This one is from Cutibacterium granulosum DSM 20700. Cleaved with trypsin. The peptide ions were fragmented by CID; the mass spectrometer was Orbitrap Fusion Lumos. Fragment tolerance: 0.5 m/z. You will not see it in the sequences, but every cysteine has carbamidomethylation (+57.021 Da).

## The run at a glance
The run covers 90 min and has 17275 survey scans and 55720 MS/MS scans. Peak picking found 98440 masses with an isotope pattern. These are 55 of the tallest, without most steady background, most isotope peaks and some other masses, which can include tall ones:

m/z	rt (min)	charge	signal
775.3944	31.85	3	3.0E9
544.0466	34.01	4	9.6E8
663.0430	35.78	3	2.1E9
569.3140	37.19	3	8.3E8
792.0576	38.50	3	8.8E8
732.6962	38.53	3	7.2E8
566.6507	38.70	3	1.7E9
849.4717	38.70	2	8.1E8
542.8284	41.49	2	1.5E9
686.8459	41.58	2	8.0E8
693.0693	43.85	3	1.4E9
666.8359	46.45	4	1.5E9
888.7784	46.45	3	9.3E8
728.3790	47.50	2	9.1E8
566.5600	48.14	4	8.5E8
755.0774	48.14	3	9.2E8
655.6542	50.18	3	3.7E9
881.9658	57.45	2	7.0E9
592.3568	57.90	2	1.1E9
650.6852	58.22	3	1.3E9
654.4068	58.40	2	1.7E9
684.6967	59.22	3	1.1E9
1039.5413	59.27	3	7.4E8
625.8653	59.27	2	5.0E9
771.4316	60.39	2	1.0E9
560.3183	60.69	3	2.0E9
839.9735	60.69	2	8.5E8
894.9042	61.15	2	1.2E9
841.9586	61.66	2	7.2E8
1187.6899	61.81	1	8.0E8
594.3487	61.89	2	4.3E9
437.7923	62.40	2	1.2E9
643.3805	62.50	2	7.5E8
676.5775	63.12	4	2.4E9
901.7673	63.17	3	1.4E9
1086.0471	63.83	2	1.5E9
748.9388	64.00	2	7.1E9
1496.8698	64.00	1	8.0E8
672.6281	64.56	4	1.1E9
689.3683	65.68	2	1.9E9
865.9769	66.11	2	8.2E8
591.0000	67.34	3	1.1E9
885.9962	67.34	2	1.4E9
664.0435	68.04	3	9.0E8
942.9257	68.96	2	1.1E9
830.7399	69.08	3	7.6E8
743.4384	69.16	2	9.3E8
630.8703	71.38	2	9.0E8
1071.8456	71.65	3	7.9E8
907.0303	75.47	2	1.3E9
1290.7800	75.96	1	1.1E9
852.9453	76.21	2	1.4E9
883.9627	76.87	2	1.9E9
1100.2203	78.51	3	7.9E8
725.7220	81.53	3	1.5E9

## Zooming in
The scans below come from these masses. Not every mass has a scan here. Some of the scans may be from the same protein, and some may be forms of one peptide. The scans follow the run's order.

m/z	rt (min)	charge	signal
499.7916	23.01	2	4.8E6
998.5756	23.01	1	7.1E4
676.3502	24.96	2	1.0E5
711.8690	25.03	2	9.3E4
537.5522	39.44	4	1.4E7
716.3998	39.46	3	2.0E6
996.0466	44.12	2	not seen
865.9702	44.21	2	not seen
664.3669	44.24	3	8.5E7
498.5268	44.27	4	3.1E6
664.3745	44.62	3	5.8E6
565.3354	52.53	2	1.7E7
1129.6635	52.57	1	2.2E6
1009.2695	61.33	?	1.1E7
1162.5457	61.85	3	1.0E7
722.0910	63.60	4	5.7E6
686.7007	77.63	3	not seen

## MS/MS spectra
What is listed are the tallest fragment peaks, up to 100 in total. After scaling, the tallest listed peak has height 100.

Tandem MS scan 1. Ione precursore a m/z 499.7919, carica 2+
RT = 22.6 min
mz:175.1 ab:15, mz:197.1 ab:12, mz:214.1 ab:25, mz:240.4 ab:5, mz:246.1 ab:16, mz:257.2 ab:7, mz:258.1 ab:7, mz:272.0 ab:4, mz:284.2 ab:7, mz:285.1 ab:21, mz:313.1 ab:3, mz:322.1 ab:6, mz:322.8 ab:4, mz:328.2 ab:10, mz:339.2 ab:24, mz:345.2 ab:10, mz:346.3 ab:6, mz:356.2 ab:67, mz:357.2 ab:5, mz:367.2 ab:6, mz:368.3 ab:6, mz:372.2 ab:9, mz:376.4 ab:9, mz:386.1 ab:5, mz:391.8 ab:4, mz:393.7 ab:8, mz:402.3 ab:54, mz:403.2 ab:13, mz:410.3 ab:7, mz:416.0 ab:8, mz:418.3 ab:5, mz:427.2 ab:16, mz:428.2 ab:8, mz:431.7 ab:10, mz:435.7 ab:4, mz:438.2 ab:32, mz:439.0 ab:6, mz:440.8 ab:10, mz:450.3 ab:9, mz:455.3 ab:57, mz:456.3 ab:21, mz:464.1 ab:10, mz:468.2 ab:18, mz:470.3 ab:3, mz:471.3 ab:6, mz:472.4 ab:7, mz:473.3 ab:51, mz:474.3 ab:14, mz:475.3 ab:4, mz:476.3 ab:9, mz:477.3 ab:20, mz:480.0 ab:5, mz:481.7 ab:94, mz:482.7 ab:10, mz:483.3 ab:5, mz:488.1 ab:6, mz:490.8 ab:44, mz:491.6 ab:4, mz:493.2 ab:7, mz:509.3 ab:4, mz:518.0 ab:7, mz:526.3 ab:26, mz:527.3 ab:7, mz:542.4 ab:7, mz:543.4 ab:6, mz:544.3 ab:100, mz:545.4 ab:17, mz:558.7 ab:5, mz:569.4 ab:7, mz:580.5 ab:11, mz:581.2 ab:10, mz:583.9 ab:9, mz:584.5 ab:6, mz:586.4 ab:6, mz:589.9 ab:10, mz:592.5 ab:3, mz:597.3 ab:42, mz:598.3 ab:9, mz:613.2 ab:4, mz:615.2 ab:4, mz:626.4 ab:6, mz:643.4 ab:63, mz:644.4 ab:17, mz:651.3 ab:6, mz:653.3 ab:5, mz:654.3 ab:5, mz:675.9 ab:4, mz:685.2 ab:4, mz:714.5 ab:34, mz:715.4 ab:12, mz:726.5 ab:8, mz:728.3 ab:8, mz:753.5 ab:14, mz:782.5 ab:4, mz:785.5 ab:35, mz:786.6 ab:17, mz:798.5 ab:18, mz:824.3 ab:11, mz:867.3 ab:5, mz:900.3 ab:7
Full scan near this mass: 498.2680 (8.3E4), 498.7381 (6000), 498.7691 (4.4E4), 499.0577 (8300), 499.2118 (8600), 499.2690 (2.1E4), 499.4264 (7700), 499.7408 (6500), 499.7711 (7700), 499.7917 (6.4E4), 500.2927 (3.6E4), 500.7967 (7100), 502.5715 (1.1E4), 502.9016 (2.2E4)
Peaks accounted for: 175.1 y1, 246.1 y2, 345.2 y3, 402.3 y4, 473.3 y5, 544.3 y6, 643.4 y7, 714.5 y8, 785.5 y9, 450.3 y10++, 214.1 b2, 285.1 b3, 356.2 b4, 455.3 b5, 526.3 b6, 597.3 b7, 654.3 b8, 753.5 b9, 197.1 b2-NH3, 339.2 b4-NH3, 438.2 b5-NH3, 509.3 b6-NH3, 257.2 a3, 427.2 a5, 569.4 a7, 328.2 a4 or y3-NH3, 490.8 prec-H2O++, 357.2 b4 M+1, 403.2 y4 M+1, 439.0 b5-NH3 M+1, 456.3 b5 M+1, 474.3 y5 M+1, 545.4 y6 M+1, 598.3 b7 M+1, 644.4 y7 M+1, 715.4 y8 M+1, 786.6 y9 M+1
Candidate: VNAAVAAGVAR
Chance of being right: 99%
Alternatives: none in contention
Protein: Dihydropteroate synthase (H641_05205, U1GF95)

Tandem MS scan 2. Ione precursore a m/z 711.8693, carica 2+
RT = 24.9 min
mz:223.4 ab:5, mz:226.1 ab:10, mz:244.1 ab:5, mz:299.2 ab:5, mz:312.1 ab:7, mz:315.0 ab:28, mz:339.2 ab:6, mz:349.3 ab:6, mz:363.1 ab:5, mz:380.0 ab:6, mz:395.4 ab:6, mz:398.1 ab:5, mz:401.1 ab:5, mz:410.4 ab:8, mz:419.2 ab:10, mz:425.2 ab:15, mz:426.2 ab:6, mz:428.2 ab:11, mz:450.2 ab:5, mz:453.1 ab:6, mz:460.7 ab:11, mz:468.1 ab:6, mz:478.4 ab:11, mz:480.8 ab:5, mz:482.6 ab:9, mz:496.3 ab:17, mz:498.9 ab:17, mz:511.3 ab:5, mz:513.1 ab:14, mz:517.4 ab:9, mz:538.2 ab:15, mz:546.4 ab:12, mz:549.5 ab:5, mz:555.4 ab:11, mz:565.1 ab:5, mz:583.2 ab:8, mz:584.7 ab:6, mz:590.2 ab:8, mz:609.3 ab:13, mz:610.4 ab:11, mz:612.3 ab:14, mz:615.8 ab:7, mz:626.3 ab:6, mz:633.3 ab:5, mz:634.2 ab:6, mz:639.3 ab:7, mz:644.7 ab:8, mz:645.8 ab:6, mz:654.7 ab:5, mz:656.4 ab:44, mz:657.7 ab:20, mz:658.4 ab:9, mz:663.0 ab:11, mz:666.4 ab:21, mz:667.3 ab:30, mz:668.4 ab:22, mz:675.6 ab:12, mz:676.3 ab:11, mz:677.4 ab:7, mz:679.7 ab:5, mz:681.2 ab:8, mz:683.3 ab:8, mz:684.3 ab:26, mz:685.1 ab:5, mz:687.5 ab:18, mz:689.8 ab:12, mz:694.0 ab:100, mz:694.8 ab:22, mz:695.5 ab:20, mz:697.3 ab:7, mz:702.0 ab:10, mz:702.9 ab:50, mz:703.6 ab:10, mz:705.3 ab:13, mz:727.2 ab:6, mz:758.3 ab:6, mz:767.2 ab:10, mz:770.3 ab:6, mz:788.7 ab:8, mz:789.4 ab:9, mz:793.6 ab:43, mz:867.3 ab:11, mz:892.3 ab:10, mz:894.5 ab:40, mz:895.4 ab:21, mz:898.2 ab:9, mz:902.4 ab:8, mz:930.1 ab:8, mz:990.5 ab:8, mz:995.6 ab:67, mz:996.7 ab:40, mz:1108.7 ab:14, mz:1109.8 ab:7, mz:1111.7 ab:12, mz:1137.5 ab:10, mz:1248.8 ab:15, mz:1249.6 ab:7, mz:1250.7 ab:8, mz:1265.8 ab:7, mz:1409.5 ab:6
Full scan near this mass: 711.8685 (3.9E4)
Peaks accounted for: 312.1 y2, 425.2 y3, 496.3 y4, 656.4 y5, 793.6 y6, 894.5 y7, 995.6 y8, 1108.7 y9, 1250.7 y11, 244.1 b3, 315.0 b4, 428.2 b5, 1111.7 b11, 1248.8 b12, 478.4 y4-H2O, 639.3 y5-NH3, 226.1 b3-H2O, 410.4 b5-H2O, 511.3 b6-H2O, 612.3 b7-H2O, 702.9 prec-H2O++, 426.2 y3 M+1, 895.4 y7 M+1, 996.7 y8 M+1, 1109.8 y9 M+1, 1249.6 b12 M+1
Candidate: ATAAITTHCALHR
Chance of being right: 99%
Alternatives: none in contention
Protein: Dihydropteroate synthase (H641_05205, U1GF95)

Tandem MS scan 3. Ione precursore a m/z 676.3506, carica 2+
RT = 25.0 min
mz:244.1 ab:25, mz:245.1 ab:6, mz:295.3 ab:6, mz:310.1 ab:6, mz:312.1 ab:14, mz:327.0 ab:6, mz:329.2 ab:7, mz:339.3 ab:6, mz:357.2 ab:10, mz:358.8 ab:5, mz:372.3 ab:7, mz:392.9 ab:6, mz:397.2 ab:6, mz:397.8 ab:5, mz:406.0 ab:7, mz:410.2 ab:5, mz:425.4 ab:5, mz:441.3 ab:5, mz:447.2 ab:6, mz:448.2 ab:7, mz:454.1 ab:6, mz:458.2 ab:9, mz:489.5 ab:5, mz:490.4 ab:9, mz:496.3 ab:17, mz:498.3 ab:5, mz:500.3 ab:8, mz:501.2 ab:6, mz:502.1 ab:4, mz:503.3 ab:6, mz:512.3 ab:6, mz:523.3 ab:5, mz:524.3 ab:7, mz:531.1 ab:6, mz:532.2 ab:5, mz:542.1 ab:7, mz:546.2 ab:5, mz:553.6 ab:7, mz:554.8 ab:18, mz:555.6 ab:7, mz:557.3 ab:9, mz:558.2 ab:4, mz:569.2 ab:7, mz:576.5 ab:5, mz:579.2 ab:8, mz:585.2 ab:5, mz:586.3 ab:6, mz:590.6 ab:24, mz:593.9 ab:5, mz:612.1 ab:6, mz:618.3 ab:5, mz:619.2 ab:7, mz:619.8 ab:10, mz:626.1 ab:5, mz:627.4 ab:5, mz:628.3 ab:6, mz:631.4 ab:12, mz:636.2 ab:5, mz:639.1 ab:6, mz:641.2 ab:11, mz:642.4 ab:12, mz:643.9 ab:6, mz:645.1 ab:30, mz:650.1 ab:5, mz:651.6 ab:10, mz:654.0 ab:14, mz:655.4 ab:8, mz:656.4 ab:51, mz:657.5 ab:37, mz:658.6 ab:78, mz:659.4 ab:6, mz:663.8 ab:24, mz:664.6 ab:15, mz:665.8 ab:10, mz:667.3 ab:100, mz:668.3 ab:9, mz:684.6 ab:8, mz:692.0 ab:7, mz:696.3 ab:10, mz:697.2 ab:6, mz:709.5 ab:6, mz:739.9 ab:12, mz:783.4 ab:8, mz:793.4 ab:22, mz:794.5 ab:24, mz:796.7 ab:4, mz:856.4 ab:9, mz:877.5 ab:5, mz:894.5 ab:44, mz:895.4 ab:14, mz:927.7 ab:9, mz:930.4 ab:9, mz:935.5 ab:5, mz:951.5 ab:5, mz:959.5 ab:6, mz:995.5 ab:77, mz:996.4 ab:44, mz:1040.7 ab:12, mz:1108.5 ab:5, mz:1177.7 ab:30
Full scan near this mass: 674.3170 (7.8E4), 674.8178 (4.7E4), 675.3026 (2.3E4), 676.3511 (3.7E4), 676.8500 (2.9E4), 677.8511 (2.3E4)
Relative to scan 2, the neutral mass is about 71.04 Da lighter. Recurring here: scan 2's y2, y3, y4, y5, y6, y7, y8 and y9. Moved by the same mass: scan 2's b4 to 244.1 (b3 here), b5 to 357.2 (b4 here), b11 to 1040.7 (b10 here), b12 to 1177.7 (b11 here).
Peaks accounted for: 312.1 y2, 425.4 y3, 496.3 y4, 656.4 y5, 793.4 y6, 894.5 y7, 995.5 y8, 1108.5 y9, 554.8 y9++, 590.6 y10++, 244.1 b3, 357.2 b4, 458.2 b5, 696.3 b7, 856.4 b8, 927.7 b9, 1040.7 b10, 1177.7 b11, 877.5 y7-NH3, 339.3 b4-H2O, 329.2 a4, 667.3 prec-H2O++, 895.4 y7 M+1, 996.4 y8 M+1
Candidate: TAAITTHCALHR
Chance of being right: 99%
Alternatives: none in contention
Protein: Dihydropteroate synthase (H641_05205, U1GF95)

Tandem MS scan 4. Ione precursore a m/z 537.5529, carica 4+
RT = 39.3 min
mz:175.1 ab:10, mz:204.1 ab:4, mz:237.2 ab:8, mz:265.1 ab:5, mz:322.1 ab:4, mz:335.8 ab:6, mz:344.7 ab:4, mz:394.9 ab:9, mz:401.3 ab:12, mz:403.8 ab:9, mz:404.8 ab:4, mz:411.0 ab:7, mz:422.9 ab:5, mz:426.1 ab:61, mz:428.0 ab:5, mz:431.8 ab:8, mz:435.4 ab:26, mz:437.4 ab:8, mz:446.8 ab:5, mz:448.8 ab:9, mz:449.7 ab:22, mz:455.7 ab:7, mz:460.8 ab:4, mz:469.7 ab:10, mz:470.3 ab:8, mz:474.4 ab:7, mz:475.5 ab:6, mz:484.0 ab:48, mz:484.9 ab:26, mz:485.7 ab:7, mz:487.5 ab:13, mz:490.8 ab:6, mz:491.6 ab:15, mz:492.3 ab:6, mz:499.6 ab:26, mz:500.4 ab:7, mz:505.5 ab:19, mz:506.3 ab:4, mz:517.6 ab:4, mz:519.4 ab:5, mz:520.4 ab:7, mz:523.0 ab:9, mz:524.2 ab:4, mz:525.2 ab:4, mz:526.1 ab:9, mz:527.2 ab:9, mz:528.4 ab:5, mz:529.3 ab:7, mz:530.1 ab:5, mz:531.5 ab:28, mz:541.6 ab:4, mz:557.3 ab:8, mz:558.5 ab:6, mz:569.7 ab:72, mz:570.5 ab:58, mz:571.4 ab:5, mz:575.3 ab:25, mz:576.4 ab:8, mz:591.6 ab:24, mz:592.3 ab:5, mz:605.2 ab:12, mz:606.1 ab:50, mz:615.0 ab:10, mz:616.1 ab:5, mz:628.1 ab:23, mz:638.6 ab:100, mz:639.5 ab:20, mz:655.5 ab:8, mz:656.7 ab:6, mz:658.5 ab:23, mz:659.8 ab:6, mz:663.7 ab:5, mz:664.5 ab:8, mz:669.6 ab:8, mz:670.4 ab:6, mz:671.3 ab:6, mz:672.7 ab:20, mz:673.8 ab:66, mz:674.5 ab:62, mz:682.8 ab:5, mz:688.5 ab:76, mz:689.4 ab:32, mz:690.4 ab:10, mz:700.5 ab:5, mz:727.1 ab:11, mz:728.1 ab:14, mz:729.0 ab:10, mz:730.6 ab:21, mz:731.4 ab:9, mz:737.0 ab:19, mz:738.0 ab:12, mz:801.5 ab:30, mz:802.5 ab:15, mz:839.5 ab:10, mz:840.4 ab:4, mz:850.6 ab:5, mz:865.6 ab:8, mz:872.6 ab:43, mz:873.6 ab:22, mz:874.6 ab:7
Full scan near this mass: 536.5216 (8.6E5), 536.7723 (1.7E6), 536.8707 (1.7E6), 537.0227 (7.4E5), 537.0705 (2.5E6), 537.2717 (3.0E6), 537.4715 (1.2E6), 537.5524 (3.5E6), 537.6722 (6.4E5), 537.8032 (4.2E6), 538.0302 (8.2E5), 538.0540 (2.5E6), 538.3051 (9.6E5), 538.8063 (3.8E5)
Peaks accounted for: 175.1 y1, 484.0 y8++, 569.7 y10++, 638.6 y11++, 426.1 y11+++, 673.8 y12++, 730.6 y13++, 474.4 b4, 575.3 b5, 688.5 b6, 801.5 b7, 872.6 b8, 505.5 b9++, 591.6 b11++, 655.5 b12++, 557.3 b5-H2O, 401.3 b7++ or y3, 576.4 b5 M+1, 689.4 b6 M+1, 802.5 b7 M+1, 873.6 b8 M+1
Candidate: RFLGTLLAHGDQLRPAPER
Chance of being right: 99%
Alternatives: none in contention
Protein: Dihydropteroate synthase (H641_05205, U1GF95)

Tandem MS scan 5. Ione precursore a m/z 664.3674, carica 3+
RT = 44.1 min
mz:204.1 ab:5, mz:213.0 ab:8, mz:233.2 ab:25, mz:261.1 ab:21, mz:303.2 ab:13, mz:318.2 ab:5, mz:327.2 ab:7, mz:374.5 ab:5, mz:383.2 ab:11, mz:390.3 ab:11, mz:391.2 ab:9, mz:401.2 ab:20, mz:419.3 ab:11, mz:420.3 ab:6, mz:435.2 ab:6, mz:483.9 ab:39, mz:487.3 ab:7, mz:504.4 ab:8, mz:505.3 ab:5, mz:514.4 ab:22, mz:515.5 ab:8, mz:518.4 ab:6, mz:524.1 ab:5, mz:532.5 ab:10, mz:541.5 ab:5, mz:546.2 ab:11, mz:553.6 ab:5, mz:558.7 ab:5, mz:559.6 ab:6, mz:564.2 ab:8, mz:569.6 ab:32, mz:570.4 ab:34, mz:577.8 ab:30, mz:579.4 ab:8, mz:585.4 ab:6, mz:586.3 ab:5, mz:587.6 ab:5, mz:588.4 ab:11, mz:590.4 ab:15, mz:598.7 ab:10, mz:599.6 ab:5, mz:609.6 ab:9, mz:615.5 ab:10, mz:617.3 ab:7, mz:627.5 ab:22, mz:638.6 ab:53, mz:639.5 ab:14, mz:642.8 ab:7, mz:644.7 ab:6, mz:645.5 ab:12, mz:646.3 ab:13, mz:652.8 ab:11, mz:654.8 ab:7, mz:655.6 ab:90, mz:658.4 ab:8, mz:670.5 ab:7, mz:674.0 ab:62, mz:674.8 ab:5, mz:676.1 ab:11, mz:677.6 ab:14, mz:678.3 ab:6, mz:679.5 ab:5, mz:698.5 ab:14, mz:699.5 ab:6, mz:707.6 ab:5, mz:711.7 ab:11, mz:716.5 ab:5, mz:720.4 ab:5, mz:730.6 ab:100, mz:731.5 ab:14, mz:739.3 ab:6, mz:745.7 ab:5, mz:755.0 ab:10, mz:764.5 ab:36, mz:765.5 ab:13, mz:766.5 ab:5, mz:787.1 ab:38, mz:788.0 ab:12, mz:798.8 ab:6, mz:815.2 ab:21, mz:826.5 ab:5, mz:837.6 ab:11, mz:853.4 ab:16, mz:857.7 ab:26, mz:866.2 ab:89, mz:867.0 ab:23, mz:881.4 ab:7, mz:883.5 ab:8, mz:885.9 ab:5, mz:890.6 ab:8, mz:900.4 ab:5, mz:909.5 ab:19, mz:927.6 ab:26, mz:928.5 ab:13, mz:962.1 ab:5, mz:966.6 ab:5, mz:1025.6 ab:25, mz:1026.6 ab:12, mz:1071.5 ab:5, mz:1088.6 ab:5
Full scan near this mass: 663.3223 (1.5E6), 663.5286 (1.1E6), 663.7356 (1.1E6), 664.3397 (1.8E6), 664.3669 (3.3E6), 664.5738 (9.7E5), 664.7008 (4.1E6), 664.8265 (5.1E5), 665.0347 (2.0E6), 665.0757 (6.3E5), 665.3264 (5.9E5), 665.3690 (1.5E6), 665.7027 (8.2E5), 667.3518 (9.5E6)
Compared with scan 4, the neutral mass is about 156.10 Da lighter. Shared peaks include that scan's y8++, y11++, y12++ and y13++. Moved by the same mass: scan 4's b4 to 318.2 (b3 here), b5 to 419.3 (b4 here), b7 to 645.5 (b6 here), b8 to 716.5 (b7 here).
Peaks accounted for: 401.2 y3, 966.6 y8, 483.9 y8++, 541.5 y9++, 638.6 y11++, 674.0 y12++, 730.6 y13++, 787.1 y14++, 837.6 y15++, 866.2 y16++, 615.5 y17+++, 261.1 b2, 318.2 b3, 419.3 b4, 645.5 b6, 716.5 b7, 853.4 b8, 1025.6 b10, 909.5 b17++, 383.2 y3-H2O, 514.4 b5-H2O, 627.5 b6-H2O, 698.5 b7-H2O, 233.2 a2, 532.5 b5 or y9-H2O++, 569.6 y10++ or y5, 577.8 b11++ or y16+++, 658.4 prec-H2O+++, 515.5 b5-H2O M+1, 699.5 b7-H2O M+1, 1026.6 b10 M+1
Candidate: FLGTLLAHGDQLRPAPER
Chance of being right: 99%
Alternatives: none in contention
Protein: Dihydropteroate synthase (H641_05205, U1GF95)

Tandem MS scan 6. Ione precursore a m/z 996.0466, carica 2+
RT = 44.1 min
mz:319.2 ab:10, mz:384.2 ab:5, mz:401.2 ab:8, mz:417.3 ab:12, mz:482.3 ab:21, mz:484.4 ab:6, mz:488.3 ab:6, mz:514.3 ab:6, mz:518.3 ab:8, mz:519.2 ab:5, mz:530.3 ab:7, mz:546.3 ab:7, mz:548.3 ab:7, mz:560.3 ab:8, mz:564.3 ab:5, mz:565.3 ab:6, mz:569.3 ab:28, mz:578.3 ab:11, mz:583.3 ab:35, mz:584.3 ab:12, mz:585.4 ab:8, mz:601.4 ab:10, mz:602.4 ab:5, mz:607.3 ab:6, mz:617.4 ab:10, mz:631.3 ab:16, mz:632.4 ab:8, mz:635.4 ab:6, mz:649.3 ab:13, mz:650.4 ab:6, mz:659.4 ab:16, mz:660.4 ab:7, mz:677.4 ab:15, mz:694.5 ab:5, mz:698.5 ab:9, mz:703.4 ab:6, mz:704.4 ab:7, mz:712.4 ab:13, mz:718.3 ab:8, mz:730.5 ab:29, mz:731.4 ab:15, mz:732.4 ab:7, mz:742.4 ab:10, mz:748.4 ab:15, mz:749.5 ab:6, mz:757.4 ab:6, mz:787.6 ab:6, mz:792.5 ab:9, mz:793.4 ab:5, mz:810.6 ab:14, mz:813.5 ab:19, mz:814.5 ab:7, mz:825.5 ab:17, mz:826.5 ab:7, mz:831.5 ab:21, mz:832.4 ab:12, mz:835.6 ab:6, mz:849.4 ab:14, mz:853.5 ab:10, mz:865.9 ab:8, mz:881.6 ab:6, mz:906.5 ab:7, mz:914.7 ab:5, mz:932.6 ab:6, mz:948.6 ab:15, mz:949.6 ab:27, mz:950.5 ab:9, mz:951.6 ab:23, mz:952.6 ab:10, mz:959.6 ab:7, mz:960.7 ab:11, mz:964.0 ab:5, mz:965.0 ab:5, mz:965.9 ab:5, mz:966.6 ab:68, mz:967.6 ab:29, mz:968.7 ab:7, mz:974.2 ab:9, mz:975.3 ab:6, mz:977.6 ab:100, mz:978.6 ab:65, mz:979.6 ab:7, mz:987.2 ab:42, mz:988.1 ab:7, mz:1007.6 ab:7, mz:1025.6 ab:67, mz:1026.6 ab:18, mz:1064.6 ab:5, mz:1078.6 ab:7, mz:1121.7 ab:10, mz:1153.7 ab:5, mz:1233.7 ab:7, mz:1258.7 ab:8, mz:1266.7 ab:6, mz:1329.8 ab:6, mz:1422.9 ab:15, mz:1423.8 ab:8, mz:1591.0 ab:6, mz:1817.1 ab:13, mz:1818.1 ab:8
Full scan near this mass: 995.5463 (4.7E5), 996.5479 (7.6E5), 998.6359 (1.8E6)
Same neutral mass as scan 5, at another charge and at about the same time. Shared peaks include scan 5's b8, b10, y8 and y13++.
Peaks accounted for: 569.3 y5, 966.6 y8, 730.5 y13++, 853.5 b8, 1025.6 b10, 1153.7 b11, 1266.7 b12, 1422.9 b13, 1591.0 b15, 1817.1 b17, 384.2 y3-NH3, 948.6 y8-H2O, 949.6 y8-NH3, 1064.6 y9-NH3, 1121.7 y10-NH3, 1258.7 y11-NH3, 1329.8 y12-NH3, 514.3 b5-H2O, 698.5 b7-H2O, 835.6 b8-H2O, 1007.6 b10-H2O, 617.4 a6, 825.5 a8, 401.2 y3 or b4-H2O, 987.2 prec-H2O++, 950.5 y8-NH3 M+1, 967.6 y8 M+1, 1026.6 b10 M+1, 1423.8 b13 M+1, 1818.1 b17 M+1
Candidate: FLGTLLAHGDQLRPAPER
Chance of being right: 99%
Alternatives: none in contention
Protein: Dihydropteroate synthase (H641_05205, U1GF95)

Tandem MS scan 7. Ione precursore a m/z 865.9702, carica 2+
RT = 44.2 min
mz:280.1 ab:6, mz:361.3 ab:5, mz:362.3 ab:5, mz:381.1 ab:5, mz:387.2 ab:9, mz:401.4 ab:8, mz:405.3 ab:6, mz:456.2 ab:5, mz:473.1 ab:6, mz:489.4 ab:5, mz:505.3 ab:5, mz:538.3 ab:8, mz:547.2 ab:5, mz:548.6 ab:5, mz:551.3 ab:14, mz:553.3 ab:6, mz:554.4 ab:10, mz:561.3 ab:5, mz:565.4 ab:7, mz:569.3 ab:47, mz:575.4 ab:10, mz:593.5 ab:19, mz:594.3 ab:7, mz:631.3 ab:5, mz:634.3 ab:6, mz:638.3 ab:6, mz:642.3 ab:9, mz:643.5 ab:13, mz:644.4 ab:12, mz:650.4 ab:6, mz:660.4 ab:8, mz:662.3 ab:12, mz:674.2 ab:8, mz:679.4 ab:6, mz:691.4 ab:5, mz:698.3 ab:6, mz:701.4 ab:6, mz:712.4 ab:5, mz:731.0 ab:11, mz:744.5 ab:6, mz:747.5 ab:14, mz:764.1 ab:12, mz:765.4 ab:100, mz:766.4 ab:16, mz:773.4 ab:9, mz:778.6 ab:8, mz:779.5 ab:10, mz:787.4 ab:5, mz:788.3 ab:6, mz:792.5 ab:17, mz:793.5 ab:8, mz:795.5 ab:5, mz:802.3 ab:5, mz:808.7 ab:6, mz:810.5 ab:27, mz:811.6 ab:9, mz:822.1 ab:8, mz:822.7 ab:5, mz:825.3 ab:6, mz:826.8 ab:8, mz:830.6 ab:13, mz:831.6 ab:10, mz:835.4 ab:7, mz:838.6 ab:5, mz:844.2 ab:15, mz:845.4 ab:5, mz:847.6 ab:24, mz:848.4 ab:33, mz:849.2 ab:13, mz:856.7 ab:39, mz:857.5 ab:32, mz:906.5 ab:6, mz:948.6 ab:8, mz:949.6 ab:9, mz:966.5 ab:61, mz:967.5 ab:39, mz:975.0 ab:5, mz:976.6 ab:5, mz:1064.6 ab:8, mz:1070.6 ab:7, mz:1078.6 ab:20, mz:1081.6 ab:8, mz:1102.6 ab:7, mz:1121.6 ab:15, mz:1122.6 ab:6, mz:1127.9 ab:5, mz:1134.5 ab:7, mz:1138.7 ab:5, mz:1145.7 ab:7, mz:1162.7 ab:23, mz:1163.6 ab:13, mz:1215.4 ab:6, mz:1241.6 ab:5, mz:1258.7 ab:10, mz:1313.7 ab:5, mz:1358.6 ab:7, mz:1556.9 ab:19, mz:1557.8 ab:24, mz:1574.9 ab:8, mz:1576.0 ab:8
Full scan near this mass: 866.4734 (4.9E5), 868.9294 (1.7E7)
Compared with scan 6, this peptide measures about 260.15 Da lighter. Recurring here: scan 6's y5 and y8. Shifted by that mass: scan 6's b8 to 593.5 (b6 here), b10 to 765.4 (b8 here), b13 to 1162.7 (b11 here), b17 to 1556.9 (b15 here).
Peaks accounted for: 401.4 y3, 569.3 y5, 838.6 y7, 966.5 y8, 1081.6 y9, 1138.7 y10, 638.3 y11++, 456.2 b5, 593.5 b6, 650.4 b7, 765.4 b8, 1162.7 b11, 1556.9 b15, 551.3 y5-H2O, 948.6 y8-H2O, 949.6 y8-NH3, 1064.6 y9-NH3, 1121.6 y10-NH3, 1258.7 y11-NH3, 575.4 b6-H2O, 747.5 b8-H2O, 1145.7 b11-NH3, 1313.7 b13-NH3, 565.4 a6, 856.7 prec-H2O++, 594.3 b6 M+1, 766.4 b8 M+1, 967.5 y8 M+1, 1122.6 y10-NH3 M+1, 1163.6 b11 M+1
Candidate: GTLLAHGDQLRPAPER
Chance of being right: 99%
Alternatives: none in contention
Protein: Dihydropteroate synthase (H641_05205, U1GF95)

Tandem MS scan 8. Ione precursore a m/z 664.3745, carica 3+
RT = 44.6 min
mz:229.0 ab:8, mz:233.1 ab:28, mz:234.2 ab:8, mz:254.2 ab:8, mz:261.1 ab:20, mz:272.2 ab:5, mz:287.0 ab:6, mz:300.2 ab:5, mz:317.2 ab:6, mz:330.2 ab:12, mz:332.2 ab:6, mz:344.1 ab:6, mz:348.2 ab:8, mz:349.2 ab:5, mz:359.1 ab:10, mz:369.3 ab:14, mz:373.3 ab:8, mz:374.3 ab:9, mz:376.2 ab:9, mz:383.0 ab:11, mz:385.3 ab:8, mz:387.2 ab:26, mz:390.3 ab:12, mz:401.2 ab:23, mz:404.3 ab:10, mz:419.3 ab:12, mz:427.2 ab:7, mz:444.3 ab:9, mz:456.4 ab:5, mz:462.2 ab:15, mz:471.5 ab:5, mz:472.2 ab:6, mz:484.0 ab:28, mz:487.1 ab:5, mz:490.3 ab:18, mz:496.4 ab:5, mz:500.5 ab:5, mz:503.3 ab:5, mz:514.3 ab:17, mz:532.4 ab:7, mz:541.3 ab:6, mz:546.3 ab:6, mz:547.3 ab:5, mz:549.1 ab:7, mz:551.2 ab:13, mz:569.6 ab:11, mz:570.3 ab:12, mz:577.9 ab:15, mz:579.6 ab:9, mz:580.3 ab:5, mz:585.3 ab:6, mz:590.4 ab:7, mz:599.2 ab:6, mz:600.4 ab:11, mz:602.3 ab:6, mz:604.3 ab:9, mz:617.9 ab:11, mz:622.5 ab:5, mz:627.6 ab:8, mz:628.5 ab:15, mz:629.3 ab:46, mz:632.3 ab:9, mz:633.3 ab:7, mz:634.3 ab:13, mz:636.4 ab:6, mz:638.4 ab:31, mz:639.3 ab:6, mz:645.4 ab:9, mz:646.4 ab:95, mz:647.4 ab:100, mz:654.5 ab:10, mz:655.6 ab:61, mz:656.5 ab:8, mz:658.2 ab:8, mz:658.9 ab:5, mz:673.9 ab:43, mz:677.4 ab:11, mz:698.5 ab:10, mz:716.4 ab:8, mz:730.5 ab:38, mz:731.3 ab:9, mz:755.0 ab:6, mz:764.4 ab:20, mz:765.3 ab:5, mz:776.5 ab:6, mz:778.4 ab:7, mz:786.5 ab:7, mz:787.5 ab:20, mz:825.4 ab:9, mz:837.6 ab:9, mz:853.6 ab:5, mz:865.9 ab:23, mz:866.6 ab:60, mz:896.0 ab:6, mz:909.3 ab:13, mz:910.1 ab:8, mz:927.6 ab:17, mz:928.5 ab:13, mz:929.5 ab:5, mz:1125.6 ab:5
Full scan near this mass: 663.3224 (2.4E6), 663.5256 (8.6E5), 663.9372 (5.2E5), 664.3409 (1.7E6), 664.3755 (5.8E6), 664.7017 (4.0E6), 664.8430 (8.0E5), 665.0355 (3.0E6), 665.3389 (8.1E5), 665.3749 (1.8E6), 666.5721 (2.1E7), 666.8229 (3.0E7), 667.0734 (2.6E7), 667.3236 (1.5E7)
The same precursor as scan 5. Recurring here: that scan's y3, y8++, y9++, y11++, y12++, y13++, y15++ and y16++.
Peaks accounted for: 401.2 y3, 472.2 y4, 484.0 y8++, 541.3 y9++, 570.3 y10++, 638.4 y11++, 673.9 y12++, 730.5 y13++, 837.6 y15++, 865.9 y16++, 261.1 b2, 419.3 b4, 645.4 b6, 716.4 b7, 853.6 b8, 634.3 b12++, 909.3 b17++, 551.2 y5-H2O, 629.3 y11-H2O++, 300.2 b3-H2O, 514.3 b5-H2O, 698.5 b7-H2O, 233.1 a2
Candidate: FLGTLLAHGDQLRPAPER
Chance of being right: 90%
Alternatives: none in contention
Protein: Dihydropteroate synthase (H641_05205, U1GF95)

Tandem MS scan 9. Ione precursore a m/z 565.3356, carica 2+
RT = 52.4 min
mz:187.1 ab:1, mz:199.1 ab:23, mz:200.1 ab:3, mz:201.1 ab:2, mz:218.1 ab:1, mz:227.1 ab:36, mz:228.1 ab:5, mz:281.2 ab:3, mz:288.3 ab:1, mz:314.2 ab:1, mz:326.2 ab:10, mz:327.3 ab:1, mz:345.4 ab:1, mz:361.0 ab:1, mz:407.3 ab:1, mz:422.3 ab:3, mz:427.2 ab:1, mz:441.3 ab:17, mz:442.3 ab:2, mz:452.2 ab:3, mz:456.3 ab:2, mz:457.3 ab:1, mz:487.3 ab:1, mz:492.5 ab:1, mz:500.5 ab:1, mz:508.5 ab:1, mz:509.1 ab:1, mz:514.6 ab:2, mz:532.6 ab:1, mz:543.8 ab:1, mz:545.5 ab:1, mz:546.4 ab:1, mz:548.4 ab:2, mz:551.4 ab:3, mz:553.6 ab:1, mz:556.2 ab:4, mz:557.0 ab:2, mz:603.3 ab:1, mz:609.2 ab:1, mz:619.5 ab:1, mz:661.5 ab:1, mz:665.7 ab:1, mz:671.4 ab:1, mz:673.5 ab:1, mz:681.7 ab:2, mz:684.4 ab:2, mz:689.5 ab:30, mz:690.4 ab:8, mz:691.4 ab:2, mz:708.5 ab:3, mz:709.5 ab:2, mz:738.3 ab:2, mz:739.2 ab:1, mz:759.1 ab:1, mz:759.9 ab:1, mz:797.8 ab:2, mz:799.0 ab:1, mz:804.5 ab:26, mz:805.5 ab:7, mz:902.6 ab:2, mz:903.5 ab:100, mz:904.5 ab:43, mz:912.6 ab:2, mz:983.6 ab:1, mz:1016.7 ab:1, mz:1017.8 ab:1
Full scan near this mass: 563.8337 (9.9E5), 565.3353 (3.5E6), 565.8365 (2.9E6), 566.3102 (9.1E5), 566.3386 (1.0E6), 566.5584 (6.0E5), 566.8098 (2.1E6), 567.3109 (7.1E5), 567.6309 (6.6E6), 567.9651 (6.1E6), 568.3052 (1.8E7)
Peaks accounted for: 422.3 y4, 689.5 y7, 804.5 y8, 903.5 y9, 452.2 y9++, 227.1 b2, 326.2 b3, 441.3 b4, 708.5 b7, 199.1 a2, 442.3 b4 M+1, 805.5 y8 M+1, 904.5 y9 M+1
Candidate: IIVDPGIGFAK
Chance of being right: 99%
Alternatives: none in contention
Protein: Dihydropteroate synthase (H641_05205, U1GF95)

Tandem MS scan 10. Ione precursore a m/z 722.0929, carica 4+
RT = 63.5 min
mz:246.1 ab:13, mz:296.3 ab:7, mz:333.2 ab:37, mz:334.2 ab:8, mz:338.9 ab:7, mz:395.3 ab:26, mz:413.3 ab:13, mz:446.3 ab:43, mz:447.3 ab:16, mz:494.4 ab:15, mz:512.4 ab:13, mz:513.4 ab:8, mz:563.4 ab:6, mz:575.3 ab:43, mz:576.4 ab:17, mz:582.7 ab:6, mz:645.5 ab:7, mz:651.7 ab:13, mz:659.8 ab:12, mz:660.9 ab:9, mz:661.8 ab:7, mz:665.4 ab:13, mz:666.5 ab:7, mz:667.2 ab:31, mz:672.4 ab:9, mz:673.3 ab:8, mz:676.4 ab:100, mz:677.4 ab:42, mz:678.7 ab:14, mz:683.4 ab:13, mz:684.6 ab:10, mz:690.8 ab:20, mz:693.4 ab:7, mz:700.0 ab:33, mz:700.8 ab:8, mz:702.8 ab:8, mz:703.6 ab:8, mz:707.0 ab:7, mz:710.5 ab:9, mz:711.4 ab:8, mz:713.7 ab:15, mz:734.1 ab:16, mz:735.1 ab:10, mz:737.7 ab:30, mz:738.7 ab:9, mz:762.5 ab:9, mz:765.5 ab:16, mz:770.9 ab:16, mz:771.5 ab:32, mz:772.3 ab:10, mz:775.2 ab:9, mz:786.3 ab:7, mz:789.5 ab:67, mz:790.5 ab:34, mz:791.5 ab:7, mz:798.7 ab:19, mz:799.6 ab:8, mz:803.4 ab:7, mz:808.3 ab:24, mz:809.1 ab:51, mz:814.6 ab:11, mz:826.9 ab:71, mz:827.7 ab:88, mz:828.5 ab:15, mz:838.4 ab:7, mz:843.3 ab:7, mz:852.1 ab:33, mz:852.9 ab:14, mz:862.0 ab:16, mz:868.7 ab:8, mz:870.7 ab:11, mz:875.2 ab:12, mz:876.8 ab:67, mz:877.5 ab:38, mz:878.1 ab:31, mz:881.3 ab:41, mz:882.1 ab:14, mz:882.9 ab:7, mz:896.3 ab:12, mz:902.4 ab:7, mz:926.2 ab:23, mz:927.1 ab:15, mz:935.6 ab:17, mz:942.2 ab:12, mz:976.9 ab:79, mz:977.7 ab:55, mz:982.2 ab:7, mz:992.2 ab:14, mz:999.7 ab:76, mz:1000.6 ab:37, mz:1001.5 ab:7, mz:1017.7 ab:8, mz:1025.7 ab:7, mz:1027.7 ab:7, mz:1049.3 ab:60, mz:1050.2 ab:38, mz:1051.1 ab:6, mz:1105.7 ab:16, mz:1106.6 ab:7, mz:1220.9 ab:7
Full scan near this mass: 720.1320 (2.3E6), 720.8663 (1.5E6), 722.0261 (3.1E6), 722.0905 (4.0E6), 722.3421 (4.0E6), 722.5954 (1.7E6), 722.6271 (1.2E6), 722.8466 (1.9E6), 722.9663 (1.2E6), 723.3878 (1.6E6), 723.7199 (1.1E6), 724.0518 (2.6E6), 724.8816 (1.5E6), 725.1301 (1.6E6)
Peaks accounted for: 246.1 y2, 333.2 y3, 446.3 y4, 575.3 y5, 676.4 y6, 338.9 y6++, 789.5 y7, 395.3 y7++, 827.7 b15++, 877.5 b16++, 942.2 b17++, 999.7 b18++, 1049.3 b19++, 700.0 b19+++, 1105.7 b20++, 737.7 b20+++, 852.1 b23+++, 447.3 y4 M+1, 576.4 y5 M+1, 677.4 y6 M+1, 790.5 y7 M+1
Candidate: GQSATMQSHVHYDDPVEDVITELSAR
Chance of being right: 99%
Alternatives: none in contention
Protein: Dihydropteroate synthase (H641_05205, U1GF95)

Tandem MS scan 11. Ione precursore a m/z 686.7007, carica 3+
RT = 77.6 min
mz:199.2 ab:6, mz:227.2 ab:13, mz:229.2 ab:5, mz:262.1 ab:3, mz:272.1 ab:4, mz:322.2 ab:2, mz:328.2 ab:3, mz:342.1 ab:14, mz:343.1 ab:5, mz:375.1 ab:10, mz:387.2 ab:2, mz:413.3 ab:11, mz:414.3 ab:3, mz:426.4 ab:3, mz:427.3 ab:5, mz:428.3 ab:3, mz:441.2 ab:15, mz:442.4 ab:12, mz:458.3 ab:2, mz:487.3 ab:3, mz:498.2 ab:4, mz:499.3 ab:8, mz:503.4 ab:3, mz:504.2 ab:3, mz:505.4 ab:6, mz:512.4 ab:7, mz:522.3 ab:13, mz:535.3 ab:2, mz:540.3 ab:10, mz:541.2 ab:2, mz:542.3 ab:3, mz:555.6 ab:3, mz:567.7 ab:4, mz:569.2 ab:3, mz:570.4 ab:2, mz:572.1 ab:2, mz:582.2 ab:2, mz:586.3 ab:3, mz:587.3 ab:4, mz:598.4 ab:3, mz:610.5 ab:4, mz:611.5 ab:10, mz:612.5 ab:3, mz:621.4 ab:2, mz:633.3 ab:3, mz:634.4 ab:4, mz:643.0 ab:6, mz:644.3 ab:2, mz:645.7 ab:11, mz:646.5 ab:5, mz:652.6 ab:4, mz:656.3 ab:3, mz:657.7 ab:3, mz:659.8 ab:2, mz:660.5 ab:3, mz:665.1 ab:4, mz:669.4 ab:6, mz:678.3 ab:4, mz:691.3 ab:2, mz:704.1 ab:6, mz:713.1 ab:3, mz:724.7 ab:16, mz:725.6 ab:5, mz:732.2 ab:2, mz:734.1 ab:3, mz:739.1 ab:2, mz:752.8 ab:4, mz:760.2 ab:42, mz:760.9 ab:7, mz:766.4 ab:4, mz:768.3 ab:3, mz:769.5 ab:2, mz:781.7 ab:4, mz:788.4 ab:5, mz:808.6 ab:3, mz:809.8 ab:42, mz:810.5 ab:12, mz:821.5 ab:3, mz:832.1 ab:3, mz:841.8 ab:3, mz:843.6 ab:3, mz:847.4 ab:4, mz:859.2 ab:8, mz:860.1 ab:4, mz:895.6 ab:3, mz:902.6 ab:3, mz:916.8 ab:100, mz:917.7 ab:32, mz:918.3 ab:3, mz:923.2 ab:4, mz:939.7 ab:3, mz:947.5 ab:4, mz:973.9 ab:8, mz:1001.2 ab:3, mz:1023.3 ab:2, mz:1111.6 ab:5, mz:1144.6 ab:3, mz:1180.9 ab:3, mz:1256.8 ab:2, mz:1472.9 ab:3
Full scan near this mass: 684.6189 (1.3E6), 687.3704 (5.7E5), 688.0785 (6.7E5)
Peaks accounted for: 498.2 y3, 645.7 y10++, 724.7 y12++, 760.2 y13++, 809.8 y14++, 859.2 y15++, 916.8 y16++, 227.2 b2, 342.1 b3, 441.2 b4, 540.3 b5, 522.3 b5-H2O, 199.2 a2, 413.3 a4, 611.5 b6 or y16+++, 541.2 b5 M+1
Candidate: ILDVVASAGVDYILMHWR
Chance of being right: 99%
Alternatives: none in contention
Protein: Dihydropteroate synthase (H641_05205, U1GF95)

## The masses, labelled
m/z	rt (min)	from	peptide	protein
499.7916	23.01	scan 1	VNAAVAAGVAR	Dihydropteroate synthase (U1GF95)
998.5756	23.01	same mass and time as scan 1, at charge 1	VNAAVAAGVAR	Dihydropteroate synthase (U1GF95)
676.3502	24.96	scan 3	TAAITTHCALHR	Dihydropteroate synthase (U1GF95)
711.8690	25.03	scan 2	ATAAITTHCALHR	Dihydropteroate synthase (U1GF95)
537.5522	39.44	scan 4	RFLGTLLAHGDQLRPAPER	Dihydropteroate synthase (U1GF95)
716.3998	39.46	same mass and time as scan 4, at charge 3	RFLGTLLAHGDQLRPAPER	Dihydropteroate synthase (U1GF95)
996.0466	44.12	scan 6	FLGTLLAHGDQLRPAPER	Dihydropteroate synthase (U1GF95)
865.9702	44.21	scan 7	GTLLAHGDQLRPAPER	Dihydropteroate synthase (U1GF95)
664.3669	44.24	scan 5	FLGTLLAHGDQLRPAPER	Dihydropteroate synthase (U1GF95)
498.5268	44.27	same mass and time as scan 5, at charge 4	FLGTLLAHGDQLRPAPER	Dihydropteroate synthase (U1GF95)
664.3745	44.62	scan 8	FLGTLLAHGDQLRPAPER	Dihydropteroate synthase (U1GF95)
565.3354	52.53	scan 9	IIVDPGIGFAK	Dihydropteroate synthase (U1GF95)
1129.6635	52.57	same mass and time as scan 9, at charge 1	IIVDPGIGFAK	Dihydropteroate synthase (U1GF95)
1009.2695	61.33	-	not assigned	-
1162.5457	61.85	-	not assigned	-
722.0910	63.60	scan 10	GQSATMQSHVHYDDPVEDVITELSAR	Dihydropteroate synthase (U1GF95)
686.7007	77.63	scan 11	ILDVVASAGVDYILMHWR	Dihydropteroate synthase (U1GF95)

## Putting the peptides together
- Scans 1, 2, 3, 4, 5, 6, 7, 8, 9, 10 and 11: 9 peptides of Dihydropteroate synthase (H641_05205, U1GF95). These scans cover residues 149-203, 206-216, 248-266 and 269-281 of its 310 residues.